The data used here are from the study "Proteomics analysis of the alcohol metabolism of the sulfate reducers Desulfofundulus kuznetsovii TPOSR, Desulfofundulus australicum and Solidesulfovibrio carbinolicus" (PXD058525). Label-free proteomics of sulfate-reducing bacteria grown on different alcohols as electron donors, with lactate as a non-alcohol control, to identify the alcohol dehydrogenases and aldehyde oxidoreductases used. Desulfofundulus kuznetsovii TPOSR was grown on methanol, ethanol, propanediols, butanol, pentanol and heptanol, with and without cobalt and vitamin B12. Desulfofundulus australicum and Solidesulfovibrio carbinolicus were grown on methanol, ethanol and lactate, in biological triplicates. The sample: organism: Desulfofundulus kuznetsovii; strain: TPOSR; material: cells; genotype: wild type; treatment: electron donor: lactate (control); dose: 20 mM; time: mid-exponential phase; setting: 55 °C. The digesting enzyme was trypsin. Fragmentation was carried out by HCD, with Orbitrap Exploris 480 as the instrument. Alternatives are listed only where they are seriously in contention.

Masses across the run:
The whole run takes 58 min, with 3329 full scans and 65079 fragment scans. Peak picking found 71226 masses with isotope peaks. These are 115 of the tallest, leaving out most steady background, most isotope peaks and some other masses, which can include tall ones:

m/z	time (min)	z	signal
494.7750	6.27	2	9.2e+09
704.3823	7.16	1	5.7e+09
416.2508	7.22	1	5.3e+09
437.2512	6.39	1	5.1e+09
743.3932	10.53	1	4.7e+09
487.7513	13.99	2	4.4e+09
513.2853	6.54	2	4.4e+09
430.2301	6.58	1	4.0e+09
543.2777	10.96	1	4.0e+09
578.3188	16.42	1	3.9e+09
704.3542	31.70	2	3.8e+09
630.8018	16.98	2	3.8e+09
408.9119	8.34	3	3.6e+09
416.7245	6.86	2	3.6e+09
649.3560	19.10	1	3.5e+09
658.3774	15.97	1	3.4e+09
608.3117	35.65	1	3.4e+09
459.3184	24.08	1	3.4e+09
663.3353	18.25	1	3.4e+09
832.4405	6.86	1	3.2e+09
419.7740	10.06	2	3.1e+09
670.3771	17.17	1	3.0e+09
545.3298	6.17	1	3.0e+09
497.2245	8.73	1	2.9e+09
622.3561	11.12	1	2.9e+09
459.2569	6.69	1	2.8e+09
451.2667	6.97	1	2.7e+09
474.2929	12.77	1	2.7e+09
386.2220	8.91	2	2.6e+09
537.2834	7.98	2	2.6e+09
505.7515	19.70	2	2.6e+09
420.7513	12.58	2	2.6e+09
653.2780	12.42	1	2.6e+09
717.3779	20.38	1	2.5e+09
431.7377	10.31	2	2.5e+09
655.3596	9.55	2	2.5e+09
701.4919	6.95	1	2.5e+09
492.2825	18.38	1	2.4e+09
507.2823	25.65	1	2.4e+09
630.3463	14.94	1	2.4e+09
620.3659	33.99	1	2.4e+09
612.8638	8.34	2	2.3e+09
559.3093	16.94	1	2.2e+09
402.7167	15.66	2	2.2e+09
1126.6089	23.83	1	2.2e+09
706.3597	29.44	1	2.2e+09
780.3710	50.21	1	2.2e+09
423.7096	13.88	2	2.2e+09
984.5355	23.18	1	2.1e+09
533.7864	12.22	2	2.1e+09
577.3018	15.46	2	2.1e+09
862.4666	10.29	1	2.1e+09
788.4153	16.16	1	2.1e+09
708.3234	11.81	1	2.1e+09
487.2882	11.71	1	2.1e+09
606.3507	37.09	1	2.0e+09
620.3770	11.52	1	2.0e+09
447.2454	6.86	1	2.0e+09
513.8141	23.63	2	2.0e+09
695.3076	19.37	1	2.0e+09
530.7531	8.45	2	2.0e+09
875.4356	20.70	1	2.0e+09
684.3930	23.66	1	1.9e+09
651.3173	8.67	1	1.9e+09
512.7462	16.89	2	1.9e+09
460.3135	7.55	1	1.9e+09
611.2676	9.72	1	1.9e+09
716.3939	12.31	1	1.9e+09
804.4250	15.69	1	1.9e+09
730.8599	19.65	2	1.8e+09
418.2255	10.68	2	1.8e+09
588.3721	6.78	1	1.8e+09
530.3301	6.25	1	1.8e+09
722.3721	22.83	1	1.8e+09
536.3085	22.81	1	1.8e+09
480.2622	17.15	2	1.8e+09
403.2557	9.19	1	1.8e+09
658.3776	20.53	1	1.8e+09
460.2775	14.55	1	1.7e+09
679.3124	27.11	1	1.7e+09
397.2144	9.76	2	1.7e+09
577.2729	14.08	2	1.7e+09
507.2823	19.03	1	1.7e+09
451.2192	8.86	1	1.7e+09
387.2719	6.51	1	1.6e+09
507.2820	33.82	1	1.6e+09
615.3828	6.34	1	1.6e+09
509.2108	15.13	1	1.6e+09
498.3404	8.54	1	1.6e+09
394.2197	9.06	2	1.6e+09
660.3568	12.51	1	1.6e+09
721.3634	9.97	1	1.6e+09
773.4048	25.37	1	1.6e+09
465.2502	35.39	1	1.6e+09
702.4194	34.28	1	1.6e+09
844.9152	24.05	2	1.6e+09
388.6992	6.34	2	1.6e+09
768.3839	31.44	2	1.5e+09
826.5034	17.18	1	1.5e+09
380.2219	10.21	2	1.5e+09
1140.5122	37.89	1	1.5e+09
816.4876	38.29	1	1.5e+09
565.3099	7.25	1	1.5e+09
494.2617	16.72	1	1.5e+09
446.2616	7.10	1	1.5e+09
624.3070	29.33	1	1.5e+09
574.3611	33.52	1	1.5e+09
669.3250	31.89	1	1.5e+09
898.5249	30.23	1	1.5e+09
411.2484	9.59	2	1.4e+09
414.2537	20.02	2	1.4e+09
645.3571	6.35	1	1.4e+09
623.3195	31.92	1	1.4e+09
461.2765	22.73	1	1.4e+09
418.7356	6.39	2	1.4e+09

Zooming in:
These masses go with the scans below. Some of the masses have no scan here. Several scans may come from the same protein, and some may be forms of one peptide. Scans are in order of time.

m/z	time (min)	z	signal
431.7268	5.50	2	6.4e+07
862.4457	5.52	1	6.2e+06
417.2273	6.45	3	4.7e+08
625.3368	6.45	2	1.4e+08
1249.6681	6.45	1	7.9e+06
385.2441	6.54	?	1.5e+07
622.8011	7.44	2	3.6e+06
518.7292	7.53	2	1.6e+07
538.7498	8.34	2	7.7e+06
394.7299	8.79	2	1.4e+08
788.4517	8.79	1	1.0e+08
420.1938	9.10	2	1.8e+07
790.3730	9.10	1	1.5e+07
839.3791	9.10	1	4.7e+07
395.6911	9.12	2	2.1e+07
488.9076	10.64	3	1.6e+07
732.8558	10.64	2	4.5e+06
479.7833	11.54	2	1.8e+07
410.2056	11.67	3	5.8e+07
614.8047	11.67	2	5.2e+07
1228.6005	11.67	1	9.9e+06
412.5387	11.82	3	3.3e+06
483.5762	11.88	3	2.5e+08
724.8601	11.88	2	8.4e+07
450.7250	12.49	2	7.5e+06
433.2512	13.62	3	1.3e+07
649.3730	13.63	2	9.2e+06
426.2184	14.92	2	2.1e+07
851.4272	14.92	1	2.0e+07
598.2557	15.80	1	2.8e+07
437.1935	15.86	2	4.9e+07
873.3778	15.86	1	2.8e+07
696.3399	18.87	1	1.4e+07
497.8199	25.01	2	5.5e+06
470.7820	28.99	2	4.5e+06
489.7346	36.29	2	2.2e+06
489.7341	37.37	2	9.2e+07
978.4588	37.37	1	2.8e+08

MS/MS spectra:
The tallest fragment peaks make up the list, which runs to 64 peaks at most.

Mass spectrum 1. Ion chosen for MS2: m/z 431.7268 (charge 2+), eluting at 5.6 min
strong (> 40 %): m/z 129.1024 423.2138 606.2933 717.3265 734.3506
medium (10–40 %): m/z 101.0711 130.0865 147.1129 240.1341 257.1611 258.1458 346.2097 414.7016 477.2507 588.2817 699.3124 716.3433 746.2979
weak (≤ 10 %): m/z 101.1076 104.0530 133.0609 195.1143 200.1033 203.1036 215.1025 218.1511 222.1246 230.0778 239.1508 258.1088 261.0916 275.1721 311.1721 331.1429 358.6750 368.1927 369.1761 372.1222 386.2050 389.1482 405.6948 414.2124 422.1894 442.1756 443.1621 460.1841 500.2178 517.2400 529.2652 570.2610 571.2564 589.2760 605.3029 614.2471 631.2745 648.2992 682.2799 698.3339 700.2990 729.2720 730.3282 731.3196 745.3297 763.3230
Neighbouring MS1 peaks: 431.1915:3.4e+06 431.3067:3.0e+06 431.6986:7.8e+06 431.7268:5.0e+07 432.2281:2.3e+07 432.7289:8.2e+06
Shortlist:
1. KQEMAQK [very high, 99%]
Protein: sulfate adenylyltransferase (SAMN02745219_03055, A0A1M6L4S9, Desulfofundulus thermosubterraneus)
Ions assigned: 147.1129 -> y1 | 275.1721 -> y2 | 346.2097 -> y3 | 477.2507 -> y4 | 606.2933 -> y5 | 734.3506 -> y6 | 257.1611 -> b2 | 386.2050 -> b3 | 517.2400 -> b4 | 588.2817 -> b5 | 716.3433 -> b6 | 358.6750 -> b6²⁺ | 129.1024 -> y1-H2O | 130.0865 -> y1-NH3 | 258.1458 -> y2-NH3 | 717.3265 -> y6-NH3 | 239.1508 -> b2-H2O | 240.1341 -> b2-NH3 | 368.1927 -> b3-H2O | 369.1761 -> b3-NH3 | 500.2178 -> b4-NH3 | 571.2564 -> b5-NH3 | 698.3339 -> b6-H2O | 699.3124 -> b6-NH3 | 101.1076 -> a1 | 423.2138 -> precursor-NH3²⁺ | 200.1033 -> int. AQ | 258.1088 -> int. QE | 261.0916 -> int. EM | 331.1429 -> int. MAQ | 389.1482 -> int. QEM | 460.1841 -> int. QEMA | 101.0711 -> immonium Q | 104.0530 -> immonium M

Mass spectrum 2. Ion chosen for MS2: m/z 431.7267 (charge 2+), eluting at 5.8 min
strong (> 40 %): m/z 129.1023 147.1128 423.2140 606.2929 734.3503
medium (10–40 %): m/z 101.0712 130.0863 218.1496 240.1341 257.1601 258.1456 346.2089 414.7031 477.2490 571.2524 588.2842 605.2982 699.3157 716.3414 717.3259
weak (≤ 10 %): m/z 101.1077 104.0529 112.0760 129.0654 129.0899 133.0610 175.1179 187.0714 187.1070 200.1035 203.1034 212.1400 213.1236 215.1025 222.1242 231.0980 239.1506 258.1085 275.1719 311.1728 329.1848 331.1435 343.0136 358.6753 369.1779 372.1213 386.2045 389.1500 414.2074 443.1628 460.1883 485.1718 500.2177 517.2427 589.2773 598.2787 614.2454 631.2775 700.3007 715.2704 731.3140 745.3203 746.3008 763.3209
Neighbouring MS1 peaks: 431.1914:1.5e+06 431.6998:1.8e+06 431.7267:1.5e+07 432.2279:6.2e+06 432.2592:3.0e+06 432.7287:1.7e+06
Same precursor as scan 1 and at about the same time. Recurring here: scan 1's b6, b6²⁺, y1, y2, y3, y4, y5 and y6.
Shortlist:
1. KQEMAQK [very high, 99%]
Protein: sulfate adenylyltransferase (SAMN02745219_03055, A0A1M6L4S9, Desulfofundulus thermosubterraneus)
Ions assigned: 147.1128 -> y1 | 275.1719 -> y2 | 346.2089 -> y3 | 477.2490 -> y4 | 606.2929 -> y5 | 734.3503 -> y6 | 257.1601 -> b2 | 386.2045 -> b3 | 517.2427 -> b4 | 588.2842 -> b5 | 716.3414 -> b6 | 358.6753 -> b6²⁺ | 129.1023 -> y1-H2O | 130.0863 -> y1-NH3 | 258.1456 -> y2-NH3 | 329.1848 -> y3-NH3 | 717.3259 -> y6-NH3 | 239.1506 -> b2-H2O | 240.1341 -> b2-NH3 | 369.1779 -> b3-NH3 | 500.2177 -> b4-NH3 | 571.2524 -> b5-NH3 | 699.3157 -> b6-NH3 | 101.1077 -> a1 | 423.2140 -> precursor-NH3²⁺ | 200.1035 -> int. AQ | 258.1085 -> int. QE | 331.1435 -> int. MAQ | 389.1500 -> int. QEM | 460.1883 -> int. QEMA | 101.0712 -> immonium Q | 104.0529 -> immonium M

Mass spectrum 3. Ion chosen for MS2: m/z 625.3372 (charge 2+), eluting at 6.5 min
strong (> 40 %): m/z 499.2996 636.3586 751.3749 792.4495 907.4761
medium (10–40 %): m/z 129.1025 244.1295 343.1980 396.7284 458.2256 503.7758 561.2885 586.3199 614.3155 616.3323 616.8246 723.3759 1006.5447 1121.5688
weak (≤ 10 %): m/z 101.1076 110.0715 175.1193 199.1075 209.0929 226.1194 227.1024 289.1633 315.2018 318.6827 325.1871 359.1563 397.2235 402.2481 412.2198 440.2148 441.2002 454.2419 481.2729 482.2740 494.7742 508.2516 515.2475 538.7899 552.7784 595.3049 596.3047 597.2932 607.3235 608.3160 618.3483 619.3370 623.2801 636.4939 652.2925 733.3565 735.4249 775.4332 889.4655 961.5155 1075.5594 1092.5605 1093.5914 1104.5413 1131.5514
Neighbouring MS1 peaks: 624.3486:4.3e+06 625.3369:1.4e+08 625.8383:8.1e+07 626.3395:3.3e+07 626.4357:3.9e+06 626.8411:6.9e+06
Shortlist:
1. KDVDGVHPINR [very high, 99%]
Protein: Bifunctional protein FolD (folD, A0A1M6I5N1, Desulfofundulus thermosubterraneus)
Ions assigned: 175.1193 -> y1 | 289.1633 -> y2 | 402.2481 -> y3 | 499.2996 -> y4 | 636.3586 -> y5 | 318.6827 -> y5²⁺ | 735.4249 -> y6 | 792.4495 -> y7 | 396.7284 -> y7²⁺ | 907.4761 -> y8 | 454.2419 -> y8²⁺ | 1006.5447 -> y9 | 503.7758 -> y9²⁺ | 1121.5688 -> y10 | 561.2885 -> y10²⁺ | 244.1295 -> b2 | 343.1980 -> b3 | 458.2256 -> b4 | 515.2475 -> b5 | 614.3155 -> b6 | 751.3749 -> b7 | 961.5155 -> b9 | 1075.5594 -> b10 | 482.2740 -> y4-NH3 | 619.3370 -> y5-NH3 | 889.4655 -> y8-H2O | 494.7742 -> y9-H2O²⁺ | 1104.5413 -> y10-NH3 | 552.7784 -> y10-NH3²⁺ | 226.1194 -> b2-H2O | 227.1024 -> b2-NH3 | 325.1871 -> b3-H2O | 440.2148 -> b4-H2O | 441.2002 -> b4-NH3 | 596.3047 -> b6-H2O | 597.2932 -> b6-NH3 | 101.1076 -> a1 | 315.2018 -> a3 | 586.3199 -> a6 | 723.3759 -> a7 | 616.3323 -> precursor-H2O²⁺ | 616.8246 -> precursor-NH3²⁺ | 110.0715 -> immonium H

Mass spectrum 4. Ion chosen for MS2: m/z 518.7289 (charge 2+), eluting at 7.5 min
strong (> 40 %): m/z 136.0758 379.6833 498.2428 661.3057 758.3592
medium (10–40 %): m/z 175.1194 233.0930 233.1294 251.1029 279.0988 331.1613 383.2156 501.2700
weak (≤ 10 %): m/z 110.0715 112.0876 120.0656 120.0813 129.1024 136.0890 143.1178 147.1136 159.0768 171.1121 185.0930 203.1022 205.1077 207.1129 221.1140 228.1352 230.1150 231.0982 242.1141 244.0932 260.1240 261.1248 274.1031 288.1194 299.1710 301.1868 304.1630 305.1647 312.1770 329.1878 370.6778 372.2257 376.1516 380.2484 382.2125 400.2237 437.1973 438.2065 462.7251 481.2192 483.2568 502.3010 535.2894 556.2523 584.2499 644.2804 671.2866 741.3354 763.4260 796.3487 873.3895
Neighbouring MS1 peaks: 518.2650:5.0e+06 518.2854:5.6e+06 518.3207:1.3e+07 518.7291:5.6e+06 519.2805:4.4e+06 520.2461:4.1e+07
Shortlist:
1. YDPYDAHR [very high, 99%]
Protein: sulfate adenylyltransferase (SAMN02745219_03055, A0A1M6L4S9, Desulfofundulus thermosubterraneus)
Ions assigned: 175.1194 -> y1 | 312.1770 -> y2 | 383.2156 -> y3 | 498.2428 -> y4 | 661.3057 -> y5 | 758.3592 -> y6 | 379.6833 -> y6²⁺ | 873.3895 -> y7 | 437.1973 -> y7²⁺ | 279.0988 -> b2 | 376.1516 -> b3 | 481.2192 -> y4-NH3 | 644.2804 -> y5-NH3 | 741.3354 -> y6-NH3 | 370.6778 -> y6-H2O²⁺ | 251.1029 -> a2 | 233.1294 -> int. PY-CO | 261.1248 -> int. PY | 584.2499 -> int. PYDAH | 110.0715 -> immonium H | 112.0876 -> immonium R-NH3 | 136.0758 -> immonium Y

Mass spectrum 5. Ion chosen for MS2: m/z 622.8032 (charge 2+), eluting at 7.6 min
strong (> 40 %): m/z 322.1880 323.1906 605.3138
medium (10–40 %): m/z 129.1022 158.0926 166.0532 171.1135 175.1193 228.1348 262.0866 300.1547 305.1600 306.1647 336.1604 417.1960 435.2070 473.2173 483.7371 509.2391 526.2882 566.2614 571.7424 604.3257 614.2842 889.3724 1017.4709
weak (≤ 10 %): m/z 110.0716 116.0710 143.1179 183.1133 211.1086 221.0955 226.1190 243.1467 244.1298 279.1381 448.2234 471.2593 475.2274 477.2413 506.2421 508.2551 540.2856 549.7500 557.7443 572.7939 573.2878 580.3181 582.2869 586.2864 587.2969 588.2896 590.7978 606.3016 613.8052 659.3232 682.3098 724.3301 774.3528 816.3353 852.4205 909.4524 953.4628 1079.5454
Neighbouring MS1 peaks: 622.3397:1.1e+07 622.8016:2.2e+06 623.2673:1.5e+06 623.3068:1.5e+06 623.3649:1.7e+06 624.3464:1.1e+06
Shortlist:
1. LNKDDSVHGIM(ox) [very high, 99%]
Protein: Bifunctional protein FolD (folD, A0A1M6I5N1, Desulfofundulus thermosubterraneus)
Ions assigned: 166.0532 -> y1 | 279.1381 -> y2 | 336.1604 -> y3 | 473.2173 -> y4 | 659.3232 -> y6 | 774.3528 -> y7 | 889.3724 -> y8 | 1017.4709 -> y9 | 509.2391 -> y9²⁺ | 566.2614 -> y10²⁺ | 228.1348 -> b2 | 471.2593 -> b4 | 586.2864 -> b5 | 909.4524 -> b8 | 483.7371 -> b9²⁺ | 1079.5454 -> b10 | 540.2856 -> b10²⁺ | 477.2413 -> y9-CH4SO²⁺ | 557.7443 -> y10-NH3²⁺ | 211.1086 -> b2-NH3 | 475.2274 -> b9-NH3²⁺ | 613.8052 -> precursor-H2O²⁺ | 614.2842 -> precursor-NH3²⁺ | 110.0716 -> immonium H

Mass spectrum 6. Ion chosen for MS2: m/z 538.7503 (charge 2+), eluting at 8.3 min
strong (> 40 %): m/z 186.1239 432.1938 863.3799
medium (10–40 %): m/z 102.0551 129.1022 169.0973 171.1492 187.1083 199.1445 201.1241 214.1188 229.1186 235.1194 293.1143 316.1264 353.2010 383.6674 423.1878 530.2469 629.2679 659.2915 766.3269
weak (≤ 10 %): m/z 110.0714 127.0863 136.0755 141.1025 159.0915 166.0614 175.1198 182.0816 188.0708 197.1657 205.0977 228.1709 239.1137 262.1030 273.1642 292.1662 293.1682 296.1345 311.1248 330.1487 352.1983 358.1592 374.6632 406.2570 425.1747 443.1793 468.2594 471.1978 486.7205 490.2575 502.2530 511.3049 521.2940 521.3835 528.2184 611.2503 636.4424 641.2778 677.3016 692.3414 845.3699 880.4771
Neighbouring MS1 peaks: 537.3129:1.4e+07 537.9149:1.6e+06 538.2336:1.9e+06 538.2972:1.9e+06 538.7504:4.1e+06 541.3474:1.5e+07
Shortlist:
1. NVPHTGHEW [very high, 99%]
Protein: sulfate adenylyltransferase (SAMN02745219_03055, A0A1M6L4S9, Desulfofundulus thermosubterraneus)
Ions assigned: 205.0977 -> y1 | 471.1978 -> y3 | 528.2184 -> y4 | 629.2679 -> y5 | 766.3269 -> y6 | 383.6674 -> y6²⁺ | 863.3799 -> y7 | 432.1938 -> y7²⁺ | 214.1188 -> b2 | 316.1264 -> y2-H2O | 374.6632 -> y6-H2O²⁺ | 845.3699 -> y7-H2O | 423.1878 -> y7-H2O²⁺ | 186.1239 -> a2 | 235.1194 -> int. PH | 239.1137 -> int. HT | 296.1345 -> int. HTG | 425.1747 -> int. TGHE | 530.2469 -> int. PHTGH | 659.2915 -> int. PHTGHE | 102.0551 -> immonium E | 110.0714 -> immonium H | 159.0915 -> immonium W

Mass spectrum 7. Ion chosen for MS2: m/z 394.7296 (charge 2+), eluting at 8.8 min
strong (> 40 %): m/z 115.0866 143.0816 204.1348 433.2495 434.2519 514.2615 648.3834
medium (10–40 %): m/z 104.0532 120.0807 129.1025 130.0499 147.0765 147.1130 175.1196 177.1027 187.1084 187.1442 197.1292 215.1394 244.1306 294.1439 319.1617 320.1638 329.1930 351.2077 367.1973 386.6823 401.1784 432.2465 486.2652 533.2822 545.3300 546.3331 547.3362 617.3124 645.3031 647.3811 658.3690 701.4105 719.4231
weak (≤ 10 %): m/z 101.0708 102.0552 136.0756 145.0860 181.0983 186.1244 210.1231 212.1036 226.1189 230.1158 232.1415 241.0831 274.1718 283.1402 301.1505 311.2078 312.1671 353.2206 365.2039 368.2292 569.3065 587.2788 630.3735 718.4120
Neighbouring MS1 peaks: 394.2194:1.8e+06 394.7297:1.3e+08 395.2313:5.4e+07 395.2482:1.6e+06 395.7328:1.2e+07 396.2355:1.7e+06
Shortlist:
1. AATLIDGK [high, 95%]
Protein: Bifunctional protein FolD (folD, A0A1M6I5N1, Desulfofundulus thermosubterraneus)
Ions assigned: 147.1130 -> y1 | 204.1348 -> y2 | 319.1617 -> y3 | 432.2465 -> y4 | 545.3300 -> y5 | 143.0816 -> b2 | 244.1306 -> b3 | 129.1025 -> y1-H2O | 186.1244 -> y2-H2O | 187.1084 -> y2-NH3 | 301.1505 -> y3-H2O | 226.1189 -> b3-H2O | 115.0866 -> a2

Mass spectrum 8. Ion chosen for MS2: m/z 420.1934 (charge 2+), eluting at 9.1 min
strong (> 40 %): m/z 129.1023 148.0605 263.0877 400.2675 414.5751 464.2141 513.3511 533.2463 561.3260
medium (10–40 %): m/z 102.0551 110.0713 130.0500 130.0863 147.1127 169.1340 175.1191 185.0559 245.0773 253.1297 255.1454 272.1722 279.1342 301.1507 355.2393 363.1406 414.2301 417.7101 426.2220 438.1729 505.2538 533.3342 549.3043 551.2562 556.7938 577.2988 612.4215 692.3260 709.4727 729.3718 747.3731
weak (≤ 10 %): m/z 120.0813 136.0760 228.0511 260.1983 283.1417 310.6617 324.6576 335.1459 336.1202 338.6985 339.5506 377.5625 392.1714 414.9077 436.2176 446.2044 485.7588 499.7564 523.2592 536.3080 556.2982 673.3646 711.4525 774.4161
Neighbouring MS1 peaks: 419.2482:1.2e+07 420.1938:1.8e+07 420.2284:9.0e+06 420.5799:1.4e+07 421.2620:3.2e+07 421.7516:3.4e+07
Shortlist:
1. KGDYIDE [high, 90%]
Protein: sulfate adenylyltransferase (SAMN02745219_03055, A0A1M6L4S9, Desulfofundulus thermosubterraneus)
Ions assigned: 148.0605 -> y1 | 263.0877 -> y2 | 301.1507 -> b3 | 464.2141 -> b4 | 577.2988 -> b5 | 692.3260 -> b6 | 130.0500 -> y1-H2O | 245.0773 -> y2-H2O | 283.1417 -> b3-H2O | 446.2044 -> b4-H2O | 436.2176 -> a4 | 549.3043 -> a5 | 336.1202 -> int. GDY | 102.0551 -> immonium E | 136.0760 -> immonium Y

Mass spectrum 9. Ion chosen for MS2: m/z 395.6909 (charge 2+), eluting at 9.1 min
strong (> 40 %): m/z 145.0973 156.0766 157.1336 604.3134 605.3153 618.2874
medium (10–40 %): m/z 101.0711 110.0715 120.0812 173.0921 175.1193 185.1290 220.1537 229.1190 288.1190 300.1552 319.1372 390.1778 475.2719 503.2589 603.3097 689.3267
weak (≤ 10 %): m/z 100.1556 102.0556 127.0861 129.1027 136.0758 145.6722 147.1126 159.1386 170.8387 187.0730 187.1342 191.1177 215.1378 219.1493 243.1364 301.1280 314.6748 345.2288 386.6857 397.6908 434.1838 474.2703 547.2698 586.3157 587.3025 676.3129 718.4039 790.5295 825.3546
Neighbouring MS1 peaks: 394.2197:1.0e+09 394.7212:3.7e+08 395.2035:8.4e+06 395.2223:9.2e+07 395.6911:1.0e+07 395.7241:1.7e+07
Shortlist:
1. TADLAYH [very high, 99%]
Protein: Bifunctional protein FolD (folD, A0A1M6I5N1, Desulfofundulus thermosubterraneus)
Ions assigned: 156.0766 -> y1 | 319.1372 -> y2 | 390.1778 -> y3 | 503.2589 -> y4 | 618.2874 -> y5 | 689.3267 -> y6 | 173.0921 -> b2 | 288.1190 -> b3 | 301.1280 -> y2-H2O | 145.0973 -> a2 | 386.6857 -> precursor-H2O²⁺ | 157.1336 -> int. LA-CO | 185.1290 -> int. LA | 187.0730 -> int. AD | 229.1190 -> int. DL | 300.1552 -> int. ADL | 110.0715 -> immonium H | 136.0758 -> immonium Y

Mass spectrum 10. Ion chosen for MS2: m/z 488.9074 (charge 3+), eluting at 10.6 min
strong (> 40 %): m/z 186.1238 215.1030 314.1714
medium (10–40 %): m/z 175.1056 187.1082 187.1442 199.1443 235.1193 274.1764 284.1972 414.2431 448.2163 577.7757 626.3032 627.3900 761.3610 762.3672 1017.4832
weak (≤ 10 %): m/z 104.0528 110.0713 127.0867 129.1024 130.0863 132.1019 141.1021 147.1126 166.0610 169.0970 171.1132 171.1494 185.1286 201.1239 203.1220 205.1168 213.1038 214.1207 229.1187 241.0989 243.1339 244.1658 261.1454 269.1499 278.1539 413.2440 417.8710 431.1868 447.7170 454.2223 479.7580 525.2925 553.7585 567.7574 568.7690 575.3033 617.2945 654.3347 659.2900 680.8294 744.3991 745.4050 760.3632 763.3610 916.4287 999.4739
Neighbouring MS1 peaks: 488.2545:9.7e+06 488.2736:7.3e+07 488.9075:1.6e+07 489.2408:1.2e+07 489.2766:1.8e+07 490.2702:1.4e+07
Relative to scan 6, this peptide measures about 388.21 Da heavier. Shared peaks include that scan's b2. Moved by the same mass, divided by the ion's charge: scan 6's y4 to 916.4287 (y7 here), y5 to 1017.4832 (y8 here), y6²⁺ to 577.7757 (y9²⁺ here), y7²⁺ to 626.3032 (y10²⁺ here).
Shortlist:
1. NVPHTGHEWLM(ox)K [high, 85%]
Protein: sulfate adenylyltransferase (SAMN02745219_03055, A0A1M6L4S9, Desulfofundulus thermosubterraneus)
Ions assigned: 147.1126 -> y1 | 916.4287 -> y7 | 1017.4832 -> y8 | 577.7757 -> y9²⁺ | 626.3032 -> y10²⁺ | 417.8710 -> y10³⁺ | 214.1207 -> b2 | 129.1024 -> y1-H2O | 130.0863 -> y1-NH3 | 575.3033 -> y4-H2O | 999.4739 -> y8-H2O | 568.7690 -> y9-H2O²⁺ | 617.2945 -> y10-H2O²⁺ | 186.1238 -> a2 | 659.2900 -> int. PHTGHE | 104.0528 -> immonium M | 110.0713 -> immonium H

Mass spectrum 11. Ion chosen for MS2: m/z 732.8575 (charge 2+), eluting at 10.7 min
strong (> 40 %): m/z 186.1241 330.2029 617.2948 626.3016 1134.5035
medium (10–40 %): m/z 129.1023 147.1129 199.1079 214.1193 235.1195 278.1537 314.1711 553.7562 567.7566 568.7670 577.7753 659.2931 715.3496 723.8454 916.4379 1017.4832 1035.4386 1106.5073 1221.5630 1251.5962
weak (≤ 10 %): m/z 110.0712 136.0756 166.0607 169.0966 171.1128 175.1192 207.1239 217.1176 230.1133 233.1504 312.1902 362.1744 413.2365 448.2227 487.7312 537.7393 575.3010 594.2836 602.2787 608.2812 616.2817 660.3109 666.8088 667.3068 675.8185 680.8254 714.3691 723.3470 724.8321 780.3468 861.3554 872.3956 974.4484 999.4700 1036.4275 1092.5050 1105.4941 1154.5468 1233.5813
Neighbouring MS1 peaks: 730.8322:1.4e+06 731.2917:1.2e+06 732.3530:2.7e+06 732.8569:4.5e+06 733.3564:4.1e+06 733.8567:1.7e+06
The same neutral mass as scan 10, in a different charge state and at about the same time. Shared peaks include that scan's b2, y1, y7, y8, y9²⁺ and y10²⁺.
Shortlist:
1. NVPHTGHEWLM(ox)K [low, 50%]
2. NVPHTGHEW(ox)LMK [low, 45%]
The doubt is over which residue is modified.
Protein: sulfate adenylyltransferase (SAMN02745219_03055, A0A1M6L4S9, Desulfofundulus thermosubterraneus)
Ions assigned, assuming the first: 147.1129 -> y1 | 916.4379 -> y7 | 1017.4832 -> y8 | 1154.5468 -> y9 | 577.7753 -> y9²⁺ | 1251.5962 -> y10 | 626.3016 -> y10²⁺ | 214.1193 -> b2 | 872.3956 -> b8 | 129.1023 -> y1-H2O | 575.3010 -> y4-H2O | 999.4700 -> y8-H2O | 568.7670 -> y9-H2O²⁺ | 1233.5813 -> y10-H2O | 617.2948 -> y10-H2O²⁺ | 186.1241 -> a2 | 723.8454 -> precursor-H2O²⁺ | 207.1239 -> int. PH-CO | 235.1195 -> int. PH | 659.2931 -> int. PHTGHE | 110.0712 -> immonium H

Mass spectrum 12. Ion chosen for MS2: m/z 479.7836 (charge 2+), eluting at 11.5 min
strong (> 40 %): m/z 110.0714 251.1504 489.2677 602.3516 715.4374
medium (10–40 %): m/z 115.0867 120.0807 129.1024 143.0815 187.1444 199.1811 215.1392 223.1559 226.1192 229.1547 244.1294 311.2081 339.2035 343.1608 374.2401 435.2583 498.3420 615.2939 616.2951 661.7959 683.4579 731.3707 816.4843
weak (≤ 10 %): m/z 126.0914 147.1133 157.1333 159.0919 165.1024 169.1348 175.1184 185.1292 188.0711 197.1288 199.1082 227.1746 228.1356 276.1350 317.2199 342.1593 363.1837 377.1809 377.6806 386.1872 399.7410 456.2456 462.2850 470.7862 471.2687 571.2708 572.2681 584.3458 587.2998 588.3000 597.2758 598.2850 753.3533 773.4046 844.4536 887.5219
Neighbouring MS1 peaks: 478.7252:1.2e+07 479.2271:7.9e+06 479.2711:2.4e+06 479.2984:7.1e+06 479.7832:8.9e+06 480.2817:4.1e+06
Relative to scan 7, this peptide measures about 170.11 Da heavier. The peaks in common include scan 7's b2, b3 and y1. Shifted by that mass: that scan's y2 to 374.2401 (y3 here), y3 to 489.2677 (y4 here), y4 to 602.3516 (y5 here), y5 to 715.4374 (y6 here).
Shortlist:
1. AATLIDGK(ac)K [very high, 99%]
Protein: Bifunctional protein FolD (folD, A0A1M6I5N1, Desulfofundulus thermosubterraneus)
Ions assigned: 147.1133 -> y1 | 317.2199 -> y2 | 374.2401 -> y3 | 489.2677 -> y4 | 602.3516 -> y5 | 715.4374 -> y6 | 816.4843 -> y7 | 887.5219 -> y8 | 143.0815 -> b2 | 244.1294 -> b3 | 129.1024 -> y1-H2O | 584.3458 -> y5-H2O | 399.7410 -> y7-H2O²⁺ | 435.2583 -> y8-H2O²⁺ | 226.1192 -> b3-H2O | 339.2035 -> b4-H2O | 115.0867 -> a2 | 471.2687 -> precursor-NH3²⁺ | 187.1444 -> int. TL-CO | 197.1288 -> int. TL-H2O | 199.1811 -> int. LI-CO | 215.1392 -> int. TL | 227.1746 -> int. LI | 228.1356 -> int. GK(ac) | 343.1608 -> int. DGK(ac) | 456.2456 -> int. IDGK(ac) | 126.0914 -> immonium K(ac)-NH3

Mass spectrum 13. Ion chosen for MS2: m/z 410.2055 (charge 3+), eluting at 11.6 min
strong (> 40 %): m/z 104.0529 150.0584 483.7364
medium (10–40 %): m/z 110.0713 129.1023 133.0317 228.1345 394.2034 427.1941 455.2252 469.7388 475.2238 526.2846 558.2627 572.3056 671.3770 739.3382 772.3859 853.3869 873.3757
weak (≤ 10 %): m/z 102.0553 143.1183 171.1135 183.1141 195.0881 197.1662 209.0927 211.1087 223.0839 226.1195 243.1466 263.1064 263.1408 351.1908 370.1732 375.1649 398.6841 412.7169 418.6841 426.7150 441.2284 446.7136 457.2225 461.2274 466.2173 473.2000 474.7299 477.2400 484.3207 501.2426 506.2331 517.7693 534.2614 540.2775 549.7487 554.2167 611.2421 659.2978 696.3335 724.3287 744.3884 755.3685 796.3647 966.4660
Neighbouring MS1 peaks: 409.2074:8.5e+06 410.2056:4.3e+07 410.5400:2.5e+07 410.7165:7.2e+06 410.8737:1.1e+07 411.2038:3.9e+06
Relative to scan 5, this peptide measures about 16.00 Da lighter. Shared peaks include scan 5's b2, b9²⁺ and b10²⁺. Shifted by that mass, divided by the ion's charge: scan 5's y1 to 150.0584, y2 to 263.1408, y4 to 457.2225, y8 to 873.3757, y9²⁺ to 501.2426.
Shortlist:
1. LNKDDSVHGIM [very high, 99%]
Protein: Bifunctional protein FolD (folD, A0A1M6I5N1, Desulfofundulus thermosubterraneus)
Ions assigned: 150.0584 -> y1 | 263.1408 -> y2 | 457.2225 -> y4 | 873.3757 -> y8 | 501.2426 -> y9²⁺ | 558.2627 -> y10²⁺ | 228.1345 -> b2 | 772.3859 -> b7 | 455.2252 -> b8²⁺ | 966.4660 -> b9 | 483.7364 -> b9²⁺ | 540.2775 -> b10²⁺ | 549.7487 -> y10-NH3²⁺ | 211.1087 -> b2-NH3 | 446.7136 -> b8-NH3²⁺ | 474.7299 -> b9-H2O²⁺ | 475.2238 -> b9-NH3²⁺ | 744.3884 -> a7 | 143.1183 -> int. GI-CO | 171.1135 -> int. GI | 195.0881 -> int. HG | 243.1466 -> int. NK | 473.2000 -> int. NKDD | 104.0529 -> immonium M | 110.0713 -> immonium H

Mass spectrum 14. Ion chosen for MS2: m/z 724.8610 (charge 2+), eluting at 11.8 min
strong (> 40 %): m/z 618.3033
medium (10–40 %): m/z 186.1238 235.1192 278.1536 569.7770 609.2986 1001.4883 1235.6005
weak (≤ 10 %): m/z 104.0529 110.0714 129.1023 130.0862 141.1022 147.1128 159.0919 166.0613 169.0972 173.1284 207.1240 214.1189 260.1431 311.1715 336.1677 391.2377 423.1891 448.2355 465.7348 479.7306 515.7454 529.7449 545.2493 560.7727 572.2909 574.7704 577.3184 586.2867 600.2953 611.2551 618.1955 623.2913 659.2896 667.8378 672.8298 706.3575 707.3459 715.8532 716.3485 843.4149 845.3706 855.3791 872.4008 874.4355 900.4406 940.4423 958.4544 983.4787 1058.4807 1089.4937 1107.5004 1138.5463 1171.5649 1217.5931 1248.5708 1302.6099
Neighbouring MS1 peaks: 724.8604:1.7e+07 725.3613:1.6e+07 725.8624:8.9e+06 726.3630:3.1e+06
Relative to scan 10, this peptide measures about 15.99 Da lighter. Shared peaks include scan 10's b2 and y1. Shifted by that mass, divided by the ion's charge: that scan's y7 to 900.4406, y8 to 1001.4883, y9²⁺ to 569.7770, y10²⁺ to 618.3033.
Shortlist:
1. NVPHTGHEWLMK [very high, 99%]
Protein: sulfate adenylyltransferase (SAMN02745219_03055, A0A1M6L4S9, Desulfofundulus thermosubterraneus)
Ions assigned: 147.1128 -> y1 | 278.1536 -> y2 | 391.2377 -> y3 | 577.3184 -> y4 | 706.3575 -> y5 | 843.4149 -> y6 | 900.4406 -> y7 | 1001.4883 -> y8 | 1138.5463 -> y9 | 569.7770 -> y9²⁺ | 1235.6005 -> y10 | 618.3033 -> y10²⁺ | 667.8378 -> y11²⁺ | 214.1189 -> b2 | 311.1715 -> b3 | 448.2355 -> b4 | 872.4008 -> b8 | 1058.4807 -> b9 | 529.7449 -> b9²⁺ | 1171.5649 -> b10 | 586.2867 -> b10²⁺ | 1302.6099 -> b11 | 129.1023 -> y1-H2O | 130.0862 -> y1-NH3 | 260.1431 -> y2-H2O | 983.4787 -> y8-H2O | 560.7727 -> y9-H2O²⁺ | 1217.5931 -> y10-H2O | 609.2986 -> y10-H2O²⁺ | 855.3791 -> b8-NH3 | 186.1238 -> a2 | 715.8532 -> precursor-H2O²⁺ | 716.3485 -> precursor-NH3²⁺ | 207.1240 -> int. PH-CO | 235.1192 -> int. PH | 336.1677 -> int. PHT | 659.2896 -> int. PHTGHE | 104.0529 -> immonium M | 110.0714 -> immonium H | 159.0919 -> immonium W

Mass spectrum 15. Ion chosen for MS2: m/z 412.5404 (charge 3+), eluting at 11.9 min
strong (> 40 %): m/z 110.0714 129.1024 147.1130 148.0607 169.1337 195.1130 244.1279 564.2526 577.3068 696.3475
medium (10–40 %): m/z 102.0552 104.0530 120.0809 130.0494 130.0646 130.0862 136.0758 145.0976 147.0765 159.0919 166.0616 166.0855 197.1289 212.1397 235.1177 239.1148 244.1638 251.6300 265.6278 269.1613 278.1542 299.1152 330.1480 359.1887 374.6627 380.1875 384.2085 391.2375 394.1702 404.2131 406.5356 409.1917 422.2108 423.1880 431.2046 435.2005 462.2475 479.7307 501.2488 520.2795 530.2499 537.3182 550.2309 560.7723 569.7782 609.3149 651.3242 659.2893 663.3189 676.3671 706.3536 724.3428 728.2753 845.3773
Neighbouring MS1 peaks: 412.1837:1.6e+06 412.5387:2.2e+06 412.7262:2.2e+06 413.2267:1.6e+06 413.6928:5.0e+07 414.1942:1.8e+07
Relative to scan 14, this peptide measures about 213.11 Da lighter. Shared peaks include that scan's y1, y2, y3, y5 and y9²⁺. Shifted by that mass, divided by the ion's charge: that scan's b8 to 659.2893 (b6 here), b9 to 845.3773 (b7 here), b9²⁺ to 423.1880 (b7²⁺ here), b10²⁺ to 479.7307 (b8²⁺ here).
Shortlist:
1. PHTGHEWLMK [very high, 99%]
Protein: sulfate adenylyltransferase (SAMN02745219_03055, A0A1M6L4S9, Desulfofundulus thermosubterraneus)
Ions assigned: 147.1130 -> y1 | 278.1542 -> y2 | 391.2375 -> y3 | 706.3536 -> y5 | 422.2108 -> y6²⁺ | 501.2488 -> y8²⁺ | 569.7782 -> y9²⁺ | 380.1875 -> y9³⁺ | 235.1177 -> b2 | 530.2499 -> b5 | 265.6278 -> b5²⁺ | 659.2893 -> b6 | 330.1480 -> b6²⁺ | 845.3773 -> b7 | 423.1880 -> b7²⁺ | 479.7307 -> b8²⁺ | 129.1024 -> y1-H2O | 130.0862 -> y1-NH3 | 560.7723 -> y9-H2O²⁺ | 406.5356 -> precursor-H2O³⁺ | 102.0552 -> immonium E | 104.0530 -> immonium M | 110.0714 -> immonium H | 159.0919 -> immonium W

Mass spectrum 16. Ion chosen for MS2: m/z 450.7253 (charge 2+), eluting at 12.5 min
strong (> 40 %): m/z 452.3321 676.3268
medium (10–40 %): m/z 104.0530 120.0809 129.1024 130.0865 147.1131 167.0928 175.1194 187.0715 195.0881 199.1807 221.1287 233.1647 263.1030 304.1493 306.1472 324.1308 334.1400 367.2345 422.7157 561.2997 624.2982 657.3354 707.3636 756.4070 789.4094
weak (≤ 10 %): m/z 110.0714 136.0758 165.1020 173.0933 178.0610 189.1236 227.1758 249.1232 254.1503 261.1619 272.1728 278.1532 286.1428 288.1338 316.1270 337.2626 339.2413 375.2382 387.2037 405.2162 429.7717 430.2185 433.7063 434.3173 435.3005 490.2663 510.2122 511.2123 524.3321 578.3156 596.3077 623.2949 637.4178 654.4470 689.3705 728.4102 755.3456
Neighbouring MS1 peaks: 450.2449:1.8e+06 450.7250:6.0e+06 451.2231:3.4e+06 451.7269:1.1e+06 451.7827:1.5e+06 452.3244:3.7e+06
Relative to scan 15, this peptide measures about 335.16 Da lighter. The peaks in common include that scan's y1 and y2. Moved by the same mass: scan 15's b5 to 195.0881 (b2 here), b6 to 324.1308 (b3 here), b7 to 510.2122 (b4 here).
Shortlist:
1. GHEWLMK [high, 95%]
Protein: sulfate adenylyltransferase (SAMN02745219_03055, A0A1M6L4S9, Desulfofundulus thermosubterraneus)
Ions assigned: 147.1131 -> y1 | 278.1532 -> y2 | 195.0881 -> b2 | 324.1308 -> b3 | 510.2122 -> b4 | 623.2949 -> b5 | 129.1024 -> y1-H2O | 130.0865 -> y1-NH3 | 167.0928 -> a2 | 104.0530 -> immonium M | 110.0714 -> immonium H

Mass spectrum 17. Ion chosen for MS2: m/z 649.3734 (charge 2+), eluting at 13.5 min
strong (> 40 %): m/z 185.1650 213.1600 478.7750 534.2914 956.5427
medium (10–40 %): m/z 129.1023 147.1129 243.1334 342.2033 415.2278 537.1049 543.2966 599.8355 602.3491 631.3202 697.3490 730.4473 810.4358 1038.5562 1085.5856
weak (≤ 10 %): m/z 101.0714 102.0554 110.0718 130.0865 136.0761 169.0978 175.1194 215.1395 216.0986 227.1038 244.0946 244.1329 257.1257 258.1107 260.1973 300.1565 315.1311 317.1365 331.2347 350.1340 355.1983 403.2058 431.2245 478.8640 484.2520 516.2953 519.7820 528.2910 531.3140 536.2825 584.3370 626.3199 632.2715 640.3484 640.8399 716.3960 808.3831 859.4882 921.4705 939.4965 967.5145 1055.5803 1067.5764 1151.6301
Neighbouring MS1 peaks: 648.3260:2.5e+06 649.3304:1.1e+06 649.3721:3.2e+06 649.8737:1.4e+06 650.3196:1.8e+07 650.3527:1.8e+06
Shortlist:
1. VLEPEKAAEAIK [very high, 98%]
Protein: sulfate adenylyltransferase (SAMN02745219_03055, A0A1M6L4S9, Desulfofundulus thermosubterraneus)
Ions assigned: 147.1129 -> y1 | 260.1973 -> y2 | 331.2347 -> y3 | 531.3140 -> y5 | 602.3491 -> y6 | 730.4473 -> y7 | 859.4882 -> y8 | 956.5427 -> y9 | 478.7750 -> y9²⁺ | 1085.5856 -> y10 | 543.2966 -> y10²⁺ | 599.8355 -> y11²⁺ | 213.1600 -> b2 | 342.2033 -> b3 | 967.5145 -> b9 | 1038.5562 -> b10 | 519.7820 -> b10²⁺ | 1151.6301 -> b11 | 129.1023 -> y1-H2O | 130.0865 -> y1-NH3 | 584.3370 -> y6-H2O | 1067.5764 -> y10-H2O | 534.2914 -> y10-H2O²⁺ | 185.1650 -> a2 | 215.1395 -> int. LE-CO | 227.1038 -> int. EP | 243.1334 -> int. LE | 355.1983 -> int. PEK | 626.3199 -> int. PEKAAE | 102.0554 -> immonium E

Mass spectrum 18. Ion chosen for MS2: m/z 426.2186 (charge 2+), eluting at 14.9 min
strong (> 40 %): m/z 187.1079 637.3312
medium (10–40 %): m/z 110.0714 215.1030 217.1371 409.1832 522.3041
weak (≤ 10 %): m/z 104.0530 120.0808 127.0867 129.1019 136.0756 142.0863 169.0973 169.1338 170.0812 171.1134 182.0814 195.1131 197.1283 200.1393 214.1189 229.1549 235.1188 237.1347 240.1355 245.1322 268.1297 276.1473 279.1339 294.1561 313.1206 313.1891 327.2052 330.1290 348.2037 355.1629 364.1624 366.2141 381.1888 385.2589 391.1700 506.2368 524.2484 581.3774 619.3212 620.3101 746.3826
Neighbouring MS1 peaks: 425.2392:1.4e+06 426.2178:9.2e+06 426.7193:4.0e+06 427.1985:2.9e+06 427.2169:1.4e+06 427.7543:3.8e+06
Shortlist:
1. DVDGVHPI [high, 95%]
Protein: Bifunctional protein FolD (folD, A0A1M6I5N1, Desulfofundulus thermosubterraneus)
Ions assigned: 229.1549 -> y2 | 366.2141 -> y3 | 522.3041 -> y5 | 637.3312 -> y6 | 215.1030 -> b2 | 330.1290 -> b3 | 348.2037 -> y3-H2O | 619.3212 -> y6-H2O | 187.1079 -> a2 | 235.1188 -> int. HP | 237.1347 -> int. VH | 294.1561 -> int. GVH | 409.1832 -> int. DGVH | 110.0714 -> immonium H

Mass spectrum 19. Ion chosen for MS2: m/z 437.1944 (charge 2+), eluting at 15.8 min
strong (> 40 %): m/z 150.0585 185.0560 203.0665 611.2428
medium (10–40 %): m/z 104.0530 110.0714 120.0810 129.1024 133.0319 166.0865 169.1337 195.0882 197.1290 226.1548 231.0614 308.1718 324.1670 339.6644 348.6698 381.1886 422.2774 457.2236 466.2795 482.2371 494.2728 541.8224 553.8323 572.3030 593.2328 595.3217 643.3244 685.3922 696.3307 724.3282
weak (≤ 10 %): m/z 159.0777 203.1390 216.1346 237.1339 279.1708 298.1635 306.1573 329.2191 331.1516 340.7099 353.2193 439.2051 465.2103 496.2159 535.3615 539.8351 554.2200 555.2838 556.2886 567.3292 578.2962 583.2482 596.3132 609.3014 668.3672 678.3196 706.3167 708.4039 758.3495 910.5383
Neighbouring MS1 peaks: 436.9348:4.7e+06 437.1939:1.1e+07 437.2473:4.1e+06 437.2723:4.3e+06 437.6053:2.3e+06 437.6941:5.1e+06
Compared with scan 13, this peptide measures about 355.22 Da lighter. The peaks in common include scan 13's y1 and y4. Shifted by that mass: that scan's b9 to 611.2428 (b6 here).
Shortlist:
1. DDSVHGIM [very high, 99%]
Protein: Bifunctional protein FolD (folD, A0A1M6I5N1, Desulfofundulus thermosubterraneus)
Ions assigned: 150.0585 -> y1 | 457.2236 -> y4 | 556.2886 -> y5 | 643.3244 -> y6 | 758.3495 -> y7 | 231.0614 -> b2 | 554.2200 -> b5 | 611.2428 -> b6 | 724.3282 -> b7 | 593.2328 -> b6-H2O | 706.3167 -> b7-H2O | 203.0665 -> a2 | 583.2482 -> a6 | 696.3307 -> a7 | 195.0882 -> int. HG | 237.1339 -> int. VH | 306.1573 -> int. SVH-H2O | 308.1718 -> int. HGI | 324.1670 -> int. SVH | 381.1886 -> int. SVHG | 104.0530 -> immonium M | 110.0714 -> immonium H

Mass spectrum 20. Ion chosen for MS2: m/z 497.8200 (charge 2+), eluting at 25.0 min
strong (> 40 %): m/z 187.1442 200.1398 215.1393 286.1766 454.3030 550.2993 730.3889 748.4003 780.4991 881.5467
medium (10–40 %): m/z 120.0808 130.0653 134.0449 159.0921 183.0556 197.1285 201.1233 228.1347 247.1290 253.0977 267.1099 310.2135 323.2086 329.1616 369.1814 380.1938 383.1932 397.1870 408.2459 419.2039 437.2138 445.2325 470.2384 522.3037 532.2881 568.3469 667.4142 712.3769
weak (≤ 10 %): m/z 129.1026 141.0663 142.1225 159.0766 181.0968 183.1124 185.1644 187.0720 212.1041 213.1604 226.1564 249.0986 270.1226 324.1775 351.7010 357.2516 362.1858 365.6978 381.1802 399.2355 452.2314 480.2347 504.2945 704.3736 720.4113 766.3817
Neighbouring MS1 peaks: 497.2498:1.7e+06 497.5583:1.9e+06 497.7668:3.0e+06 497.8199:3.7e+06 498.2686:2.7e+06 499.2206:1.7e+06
Shortlist:
1. ITLVNPPKI [very high, 99%]
Protein: sulfate adenylyltransferase (SAMN02745219_03055, A0A1M6L4S9, Desulfofundulus thermosubterraneus)
Ions assigned: 357.2516 -> y3 | 454.3030 -> y4 | 568.3469 -> y5 | 667.4142 -> y6 | 780.4991 -> y7 | 881.5467 -> y8 | 215.1393 -> b2 | 197.1285 -> b2-H2O | 310.2135 -> b3-H2O | 187.1442 -> a2 | 323.2086 -> int. PPK

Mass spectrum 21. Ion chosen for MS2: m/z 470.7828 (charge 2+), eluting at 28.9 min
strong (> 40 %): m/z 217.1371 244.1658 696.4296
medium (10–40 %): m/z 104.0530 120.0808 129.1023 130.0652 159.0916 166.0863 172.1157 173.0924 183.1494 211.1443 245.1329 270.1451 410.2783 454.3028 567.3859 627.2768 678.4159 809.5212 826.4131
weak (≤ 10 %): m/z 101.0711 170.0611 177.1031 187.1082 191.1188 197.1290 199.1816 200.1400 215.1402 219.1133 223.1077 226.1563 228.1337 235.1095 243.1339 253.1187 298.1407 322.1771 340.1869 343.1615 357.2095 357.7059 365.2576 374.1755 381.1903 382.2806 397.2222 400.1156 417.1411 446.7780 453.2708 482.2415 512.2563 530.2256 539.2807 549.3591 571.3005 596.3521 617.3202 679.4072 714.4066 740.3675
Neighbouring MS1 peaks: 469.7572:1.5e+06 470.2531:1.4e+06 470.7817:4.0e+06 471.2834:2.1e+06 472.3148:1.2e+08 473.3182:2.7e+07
Shortlist:
1. MIELPLPK [very high, 99%]
Protein: Bifunctional protein FolD (folD, A0A1M6I5N1, Desulfofundulus thermosubterraneus)
Ions assigned: 244.1658 -> y2 | 454.3028 -> y4 | 567.3859 -> y5 | 696.4296 -> y6 | 809.5212 -> y7 | 245.1329 -> b2 | 374.1755 -> b3 | 129.1023 -> y1-H2O | 226.1563 -> y2-H2O | 678.4159 -> y6-H2O | 679.4072 -> y6-NH3 | 217.1371 -> a2 | 183.1494 -> int. LP-CO | 211.1443 -> int. LP | 215.1402 -> int. IE-CO | 243.1339 -> int. IE | 322.1771 -> int. ELP-H2O | 340.1869 -> int. ELP | 453.2708 -> int. IELP | 104.0530 -> immonium M

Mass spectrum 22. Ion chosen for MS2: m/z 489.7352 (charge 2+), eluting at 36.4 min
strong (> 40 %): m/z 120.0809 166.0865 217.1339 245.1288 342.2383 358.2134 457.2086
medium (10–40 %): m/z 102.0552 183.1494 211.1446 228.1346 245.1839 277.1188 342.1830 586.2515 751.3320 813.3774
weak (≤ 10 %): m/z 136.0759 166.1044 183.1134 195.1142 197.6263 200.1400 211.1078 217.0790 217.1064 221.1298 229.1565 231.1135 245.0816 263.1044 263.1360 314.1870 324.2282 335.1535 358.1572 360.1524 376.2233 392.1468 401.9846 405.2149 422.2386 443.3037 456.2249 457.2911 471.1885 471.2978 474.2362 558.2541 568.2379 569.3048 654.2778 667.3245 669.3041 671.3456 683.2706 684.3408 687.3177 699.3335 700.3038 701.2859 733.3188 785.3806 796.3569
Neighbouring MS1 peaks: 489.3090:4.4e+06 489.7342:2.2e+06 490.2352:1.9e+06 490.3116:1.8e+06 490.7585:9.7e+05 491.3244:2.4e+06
Shortlist:
1. INPPFDEF [very high, 99%]
Protein: sulfate adenylyltransferase (SAMN02745219_03055, A0A1M6L4S9, Desulfofundulus thermosubterraneus)
Ions assigned: 166.0865 -> y1 | 654.2778 -> y5 | 751.3320 -> y6 | 228.1346 -> b2 | 422.2386 -> b4 | 569.3048 -> b5 | 684.3408 -> b6 | 813.3774 -> b7 | 277.1188 -> y2-H2O | 392.1468 -> y3-H2O | 733.3188 -> y6-H2O | 211.1078 -> b2-NH3 | 405.2149 -> b4-NH3 | 796.3569 -> b7-NH3 | 200.1400 -> a2 | 785.3806 -> a7 | 342.1830 -> int. PPF | 456.2249 -> int. NPPF | 457.2086 -> int. PPFD | 586.2515 -> int. PPFDE | 102.0552 -> immonium E | 120.0809 -> immonium F

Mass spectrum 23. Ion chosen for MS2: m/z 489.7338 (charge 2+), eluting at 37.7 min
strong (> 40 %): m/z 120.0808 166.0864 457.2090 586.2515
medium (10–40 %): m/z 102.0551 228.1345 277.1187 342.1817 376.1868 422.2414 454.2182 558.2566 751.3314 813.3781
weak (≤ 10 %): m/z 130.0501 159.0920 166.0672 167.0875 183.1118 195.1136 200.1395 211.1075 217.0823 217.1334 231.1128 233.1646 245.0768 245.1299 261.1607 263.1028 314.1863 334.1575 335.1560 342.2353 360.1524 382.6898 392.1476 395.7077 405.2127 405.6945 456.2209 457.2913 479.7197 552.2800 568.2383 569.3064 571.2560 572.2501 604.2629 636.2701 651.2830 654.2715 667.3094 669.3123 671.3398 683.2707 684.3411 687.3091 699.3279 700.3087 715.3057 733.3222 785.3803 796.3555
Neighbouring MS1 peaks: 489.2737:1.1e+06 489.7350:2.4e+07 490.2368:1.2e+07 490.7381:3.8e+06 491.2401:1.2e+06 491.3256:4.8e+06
The same precursor as scan 22. Shared peaks include that scan's b2, b4, b5, b6, b7, y1, y5 and y6.
Shortlist:
1. INPPFDEF [very high, 99%]
Protein: sulfate adenylyltransferase (SAMN02745219_03055, A0A1M6L4S9, Desulfofundulus thermosubterraneus)
Ions assigned: 166.0864 -> y1 | 654.2715 -> y5 | 751.3314 -> y6 | 228.1345 -> b2 | 422.2414 -> b4 | 569.3064 -> b5 | 684.3411 -> b6 | 813.3781 -> b7 | 277.1187 -> y2-H2O | 392.1476 -> y3-H2O | 636.2701 -> y5-H2O | 733.3222 -> y6-H2O | 211.1075 -> b2-NH3 | 405.2127 -> b4-NH3 | 552.2800 -> b5-NH3 | 667.3094 -> b6-NH3 | 796.3555 -> b7-NH3 | 200.1395 -> a2 | 785.3803 -> a7 | 195.1136 -> int. PP | 217.0823 -> int. DE-CO | 217.1334 -> int. PF-CO | 245.0768 -> int. DE | 245.1299 -> int. PF | 263.1028 -> int. FD | 342.1817 -> int. PPF | 456.2209 -> int. NPPF | 457.2090 -> int. PPFD | 586.2515 -> int. PPFDE | 102.0551 -> immonium E | 120.0808 -> immonium F | 167.0875 -> y1 13C

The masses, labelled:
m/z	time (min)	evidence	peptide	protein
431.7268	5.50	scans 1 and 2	KQEMAQK	sulfate adenylyltransferase (A0A1M6L4S9)
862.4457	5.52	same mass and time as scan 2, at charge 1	KQEMAQK	sulfate adenylyltransferase (A0A1M6L4S9)
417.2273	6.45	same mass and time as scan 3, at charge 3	KDVDGVHPINR	folD
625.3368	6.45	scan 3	KDVDGVHPINR	folD
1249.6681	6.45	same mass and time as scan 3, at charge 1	KDVDGVHPINR	folD
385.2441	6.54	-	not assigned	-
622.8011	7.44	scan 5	LNKDDSVHGIM(ox)	folD
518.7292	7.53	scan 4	YDPYDAHR	sulfate adenylyltransferase (A0A1M6L4S9)
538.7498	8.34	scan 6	NVPHTGHEW	sulfate adenylyltransferase (A0A1M6L4S9)
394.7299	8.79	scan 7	AATLIDGK	folD
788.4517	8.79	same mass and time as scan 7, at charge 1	AATLIDGK	folD
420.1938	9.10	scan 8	KGDYIDE	sulfate adenylyltransferase (A0A1M6L4S9)
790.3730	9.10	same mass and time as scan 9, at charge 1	TADLAYH	folD
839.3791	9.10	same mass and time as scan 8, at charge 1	KGDYIDE	sulfate adenylyltransferase (A0A1M6L4S9)
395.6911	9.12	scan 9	TADLAYH	folD
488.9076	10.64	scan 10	NVPHTGHEWLM(ox)K	sulfate adenylyltransferase (A0A1M6L4S9)
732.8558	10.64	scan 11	NVPHTGHEWLM(ox)K (site uncertain)	sulfate adenylyltransferase (A0A1M6L4S9)
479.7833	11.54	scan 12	AATLIDGK(ac)K	folD
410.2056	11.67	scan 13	LNKDDSVHGIM	folD
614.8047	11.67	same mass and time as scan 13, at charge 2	LNKDDSVHGIM	folD
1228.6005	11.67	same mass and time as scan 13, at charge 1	LNKDDSVHGIM	folD
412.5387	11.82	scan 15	PHTGHEWLMK	sulfate adenylyltransferase (A0A1M6L4S9)
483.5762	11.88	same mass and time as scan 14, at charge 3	NVPHTGHEWLMK	sulfate adenylyltransferase (A0A1M6L4S9)
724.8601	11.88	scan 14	NVPHTGHEWLMK	sulfate adenylyltransferase (A0A1M6L4S9)
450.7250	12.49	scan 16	GHEWLMK	sulfate adenylyltransferase (A0A1M6L4S9)
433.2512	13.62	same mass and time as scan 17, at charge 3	VLEPEKAAEAIK	sulfate adenylyltransferase (A0A1M6L4S9)
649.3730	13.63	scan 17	VLEPEKAAEAIK	sulfate adenylyltransferase (A0A1M6L4S9)
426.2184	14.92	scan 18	DVDGVHPI	folD
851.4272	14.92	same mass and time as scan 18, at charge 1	DVDGVHPI	folD
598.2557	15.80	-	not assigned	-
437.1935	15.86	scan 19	DDSVHGIM	folD
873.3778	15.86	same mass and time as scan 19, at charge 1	DDSVHGIM	folD
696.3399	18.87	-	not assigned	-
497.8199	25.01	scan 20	ITLVNPPKI	sulfate adenylyltransferase (A0A1M6L4S9)
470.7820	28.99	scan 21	MIELPLPK	folD
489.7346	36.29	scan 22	INPPFDEF	sulfate adenylyltransferase (A0A1M6L4S9)
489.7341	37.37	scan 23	INPPFDEF	sulfate adenylyltransferase (A0A1M6L4S9)
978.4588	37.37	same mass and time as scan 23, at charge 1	INPPFDEF	sulfate adenylyltransferase (A0A1M6L4S9)

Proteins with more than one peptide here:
- Scans 1, 2, 4, 6, 8, 10, 11, 14, 15, 16, 17, 20, 22 and 23: 10 peptides of sulfate adenylyltransferase (SAMN02745219_03055, A0A1M6L4S9, Desulfofundulus thermosubterraneus). These scans cover residues 15-26, 122-128, 155-170, 196-207, 237-243 and 308-315 of its 420 residues.
- Scans 3, 5, 7, 9, 12, 13, 18, 19 and 21: 8 peptides of Bifunctional protein FolD (folD, A0A1M6I5N1, Desulfofundulus thermosubterraneus). These scans cover residues 2-10, 85-102, 117-127 and 192-198 of its 283 residues.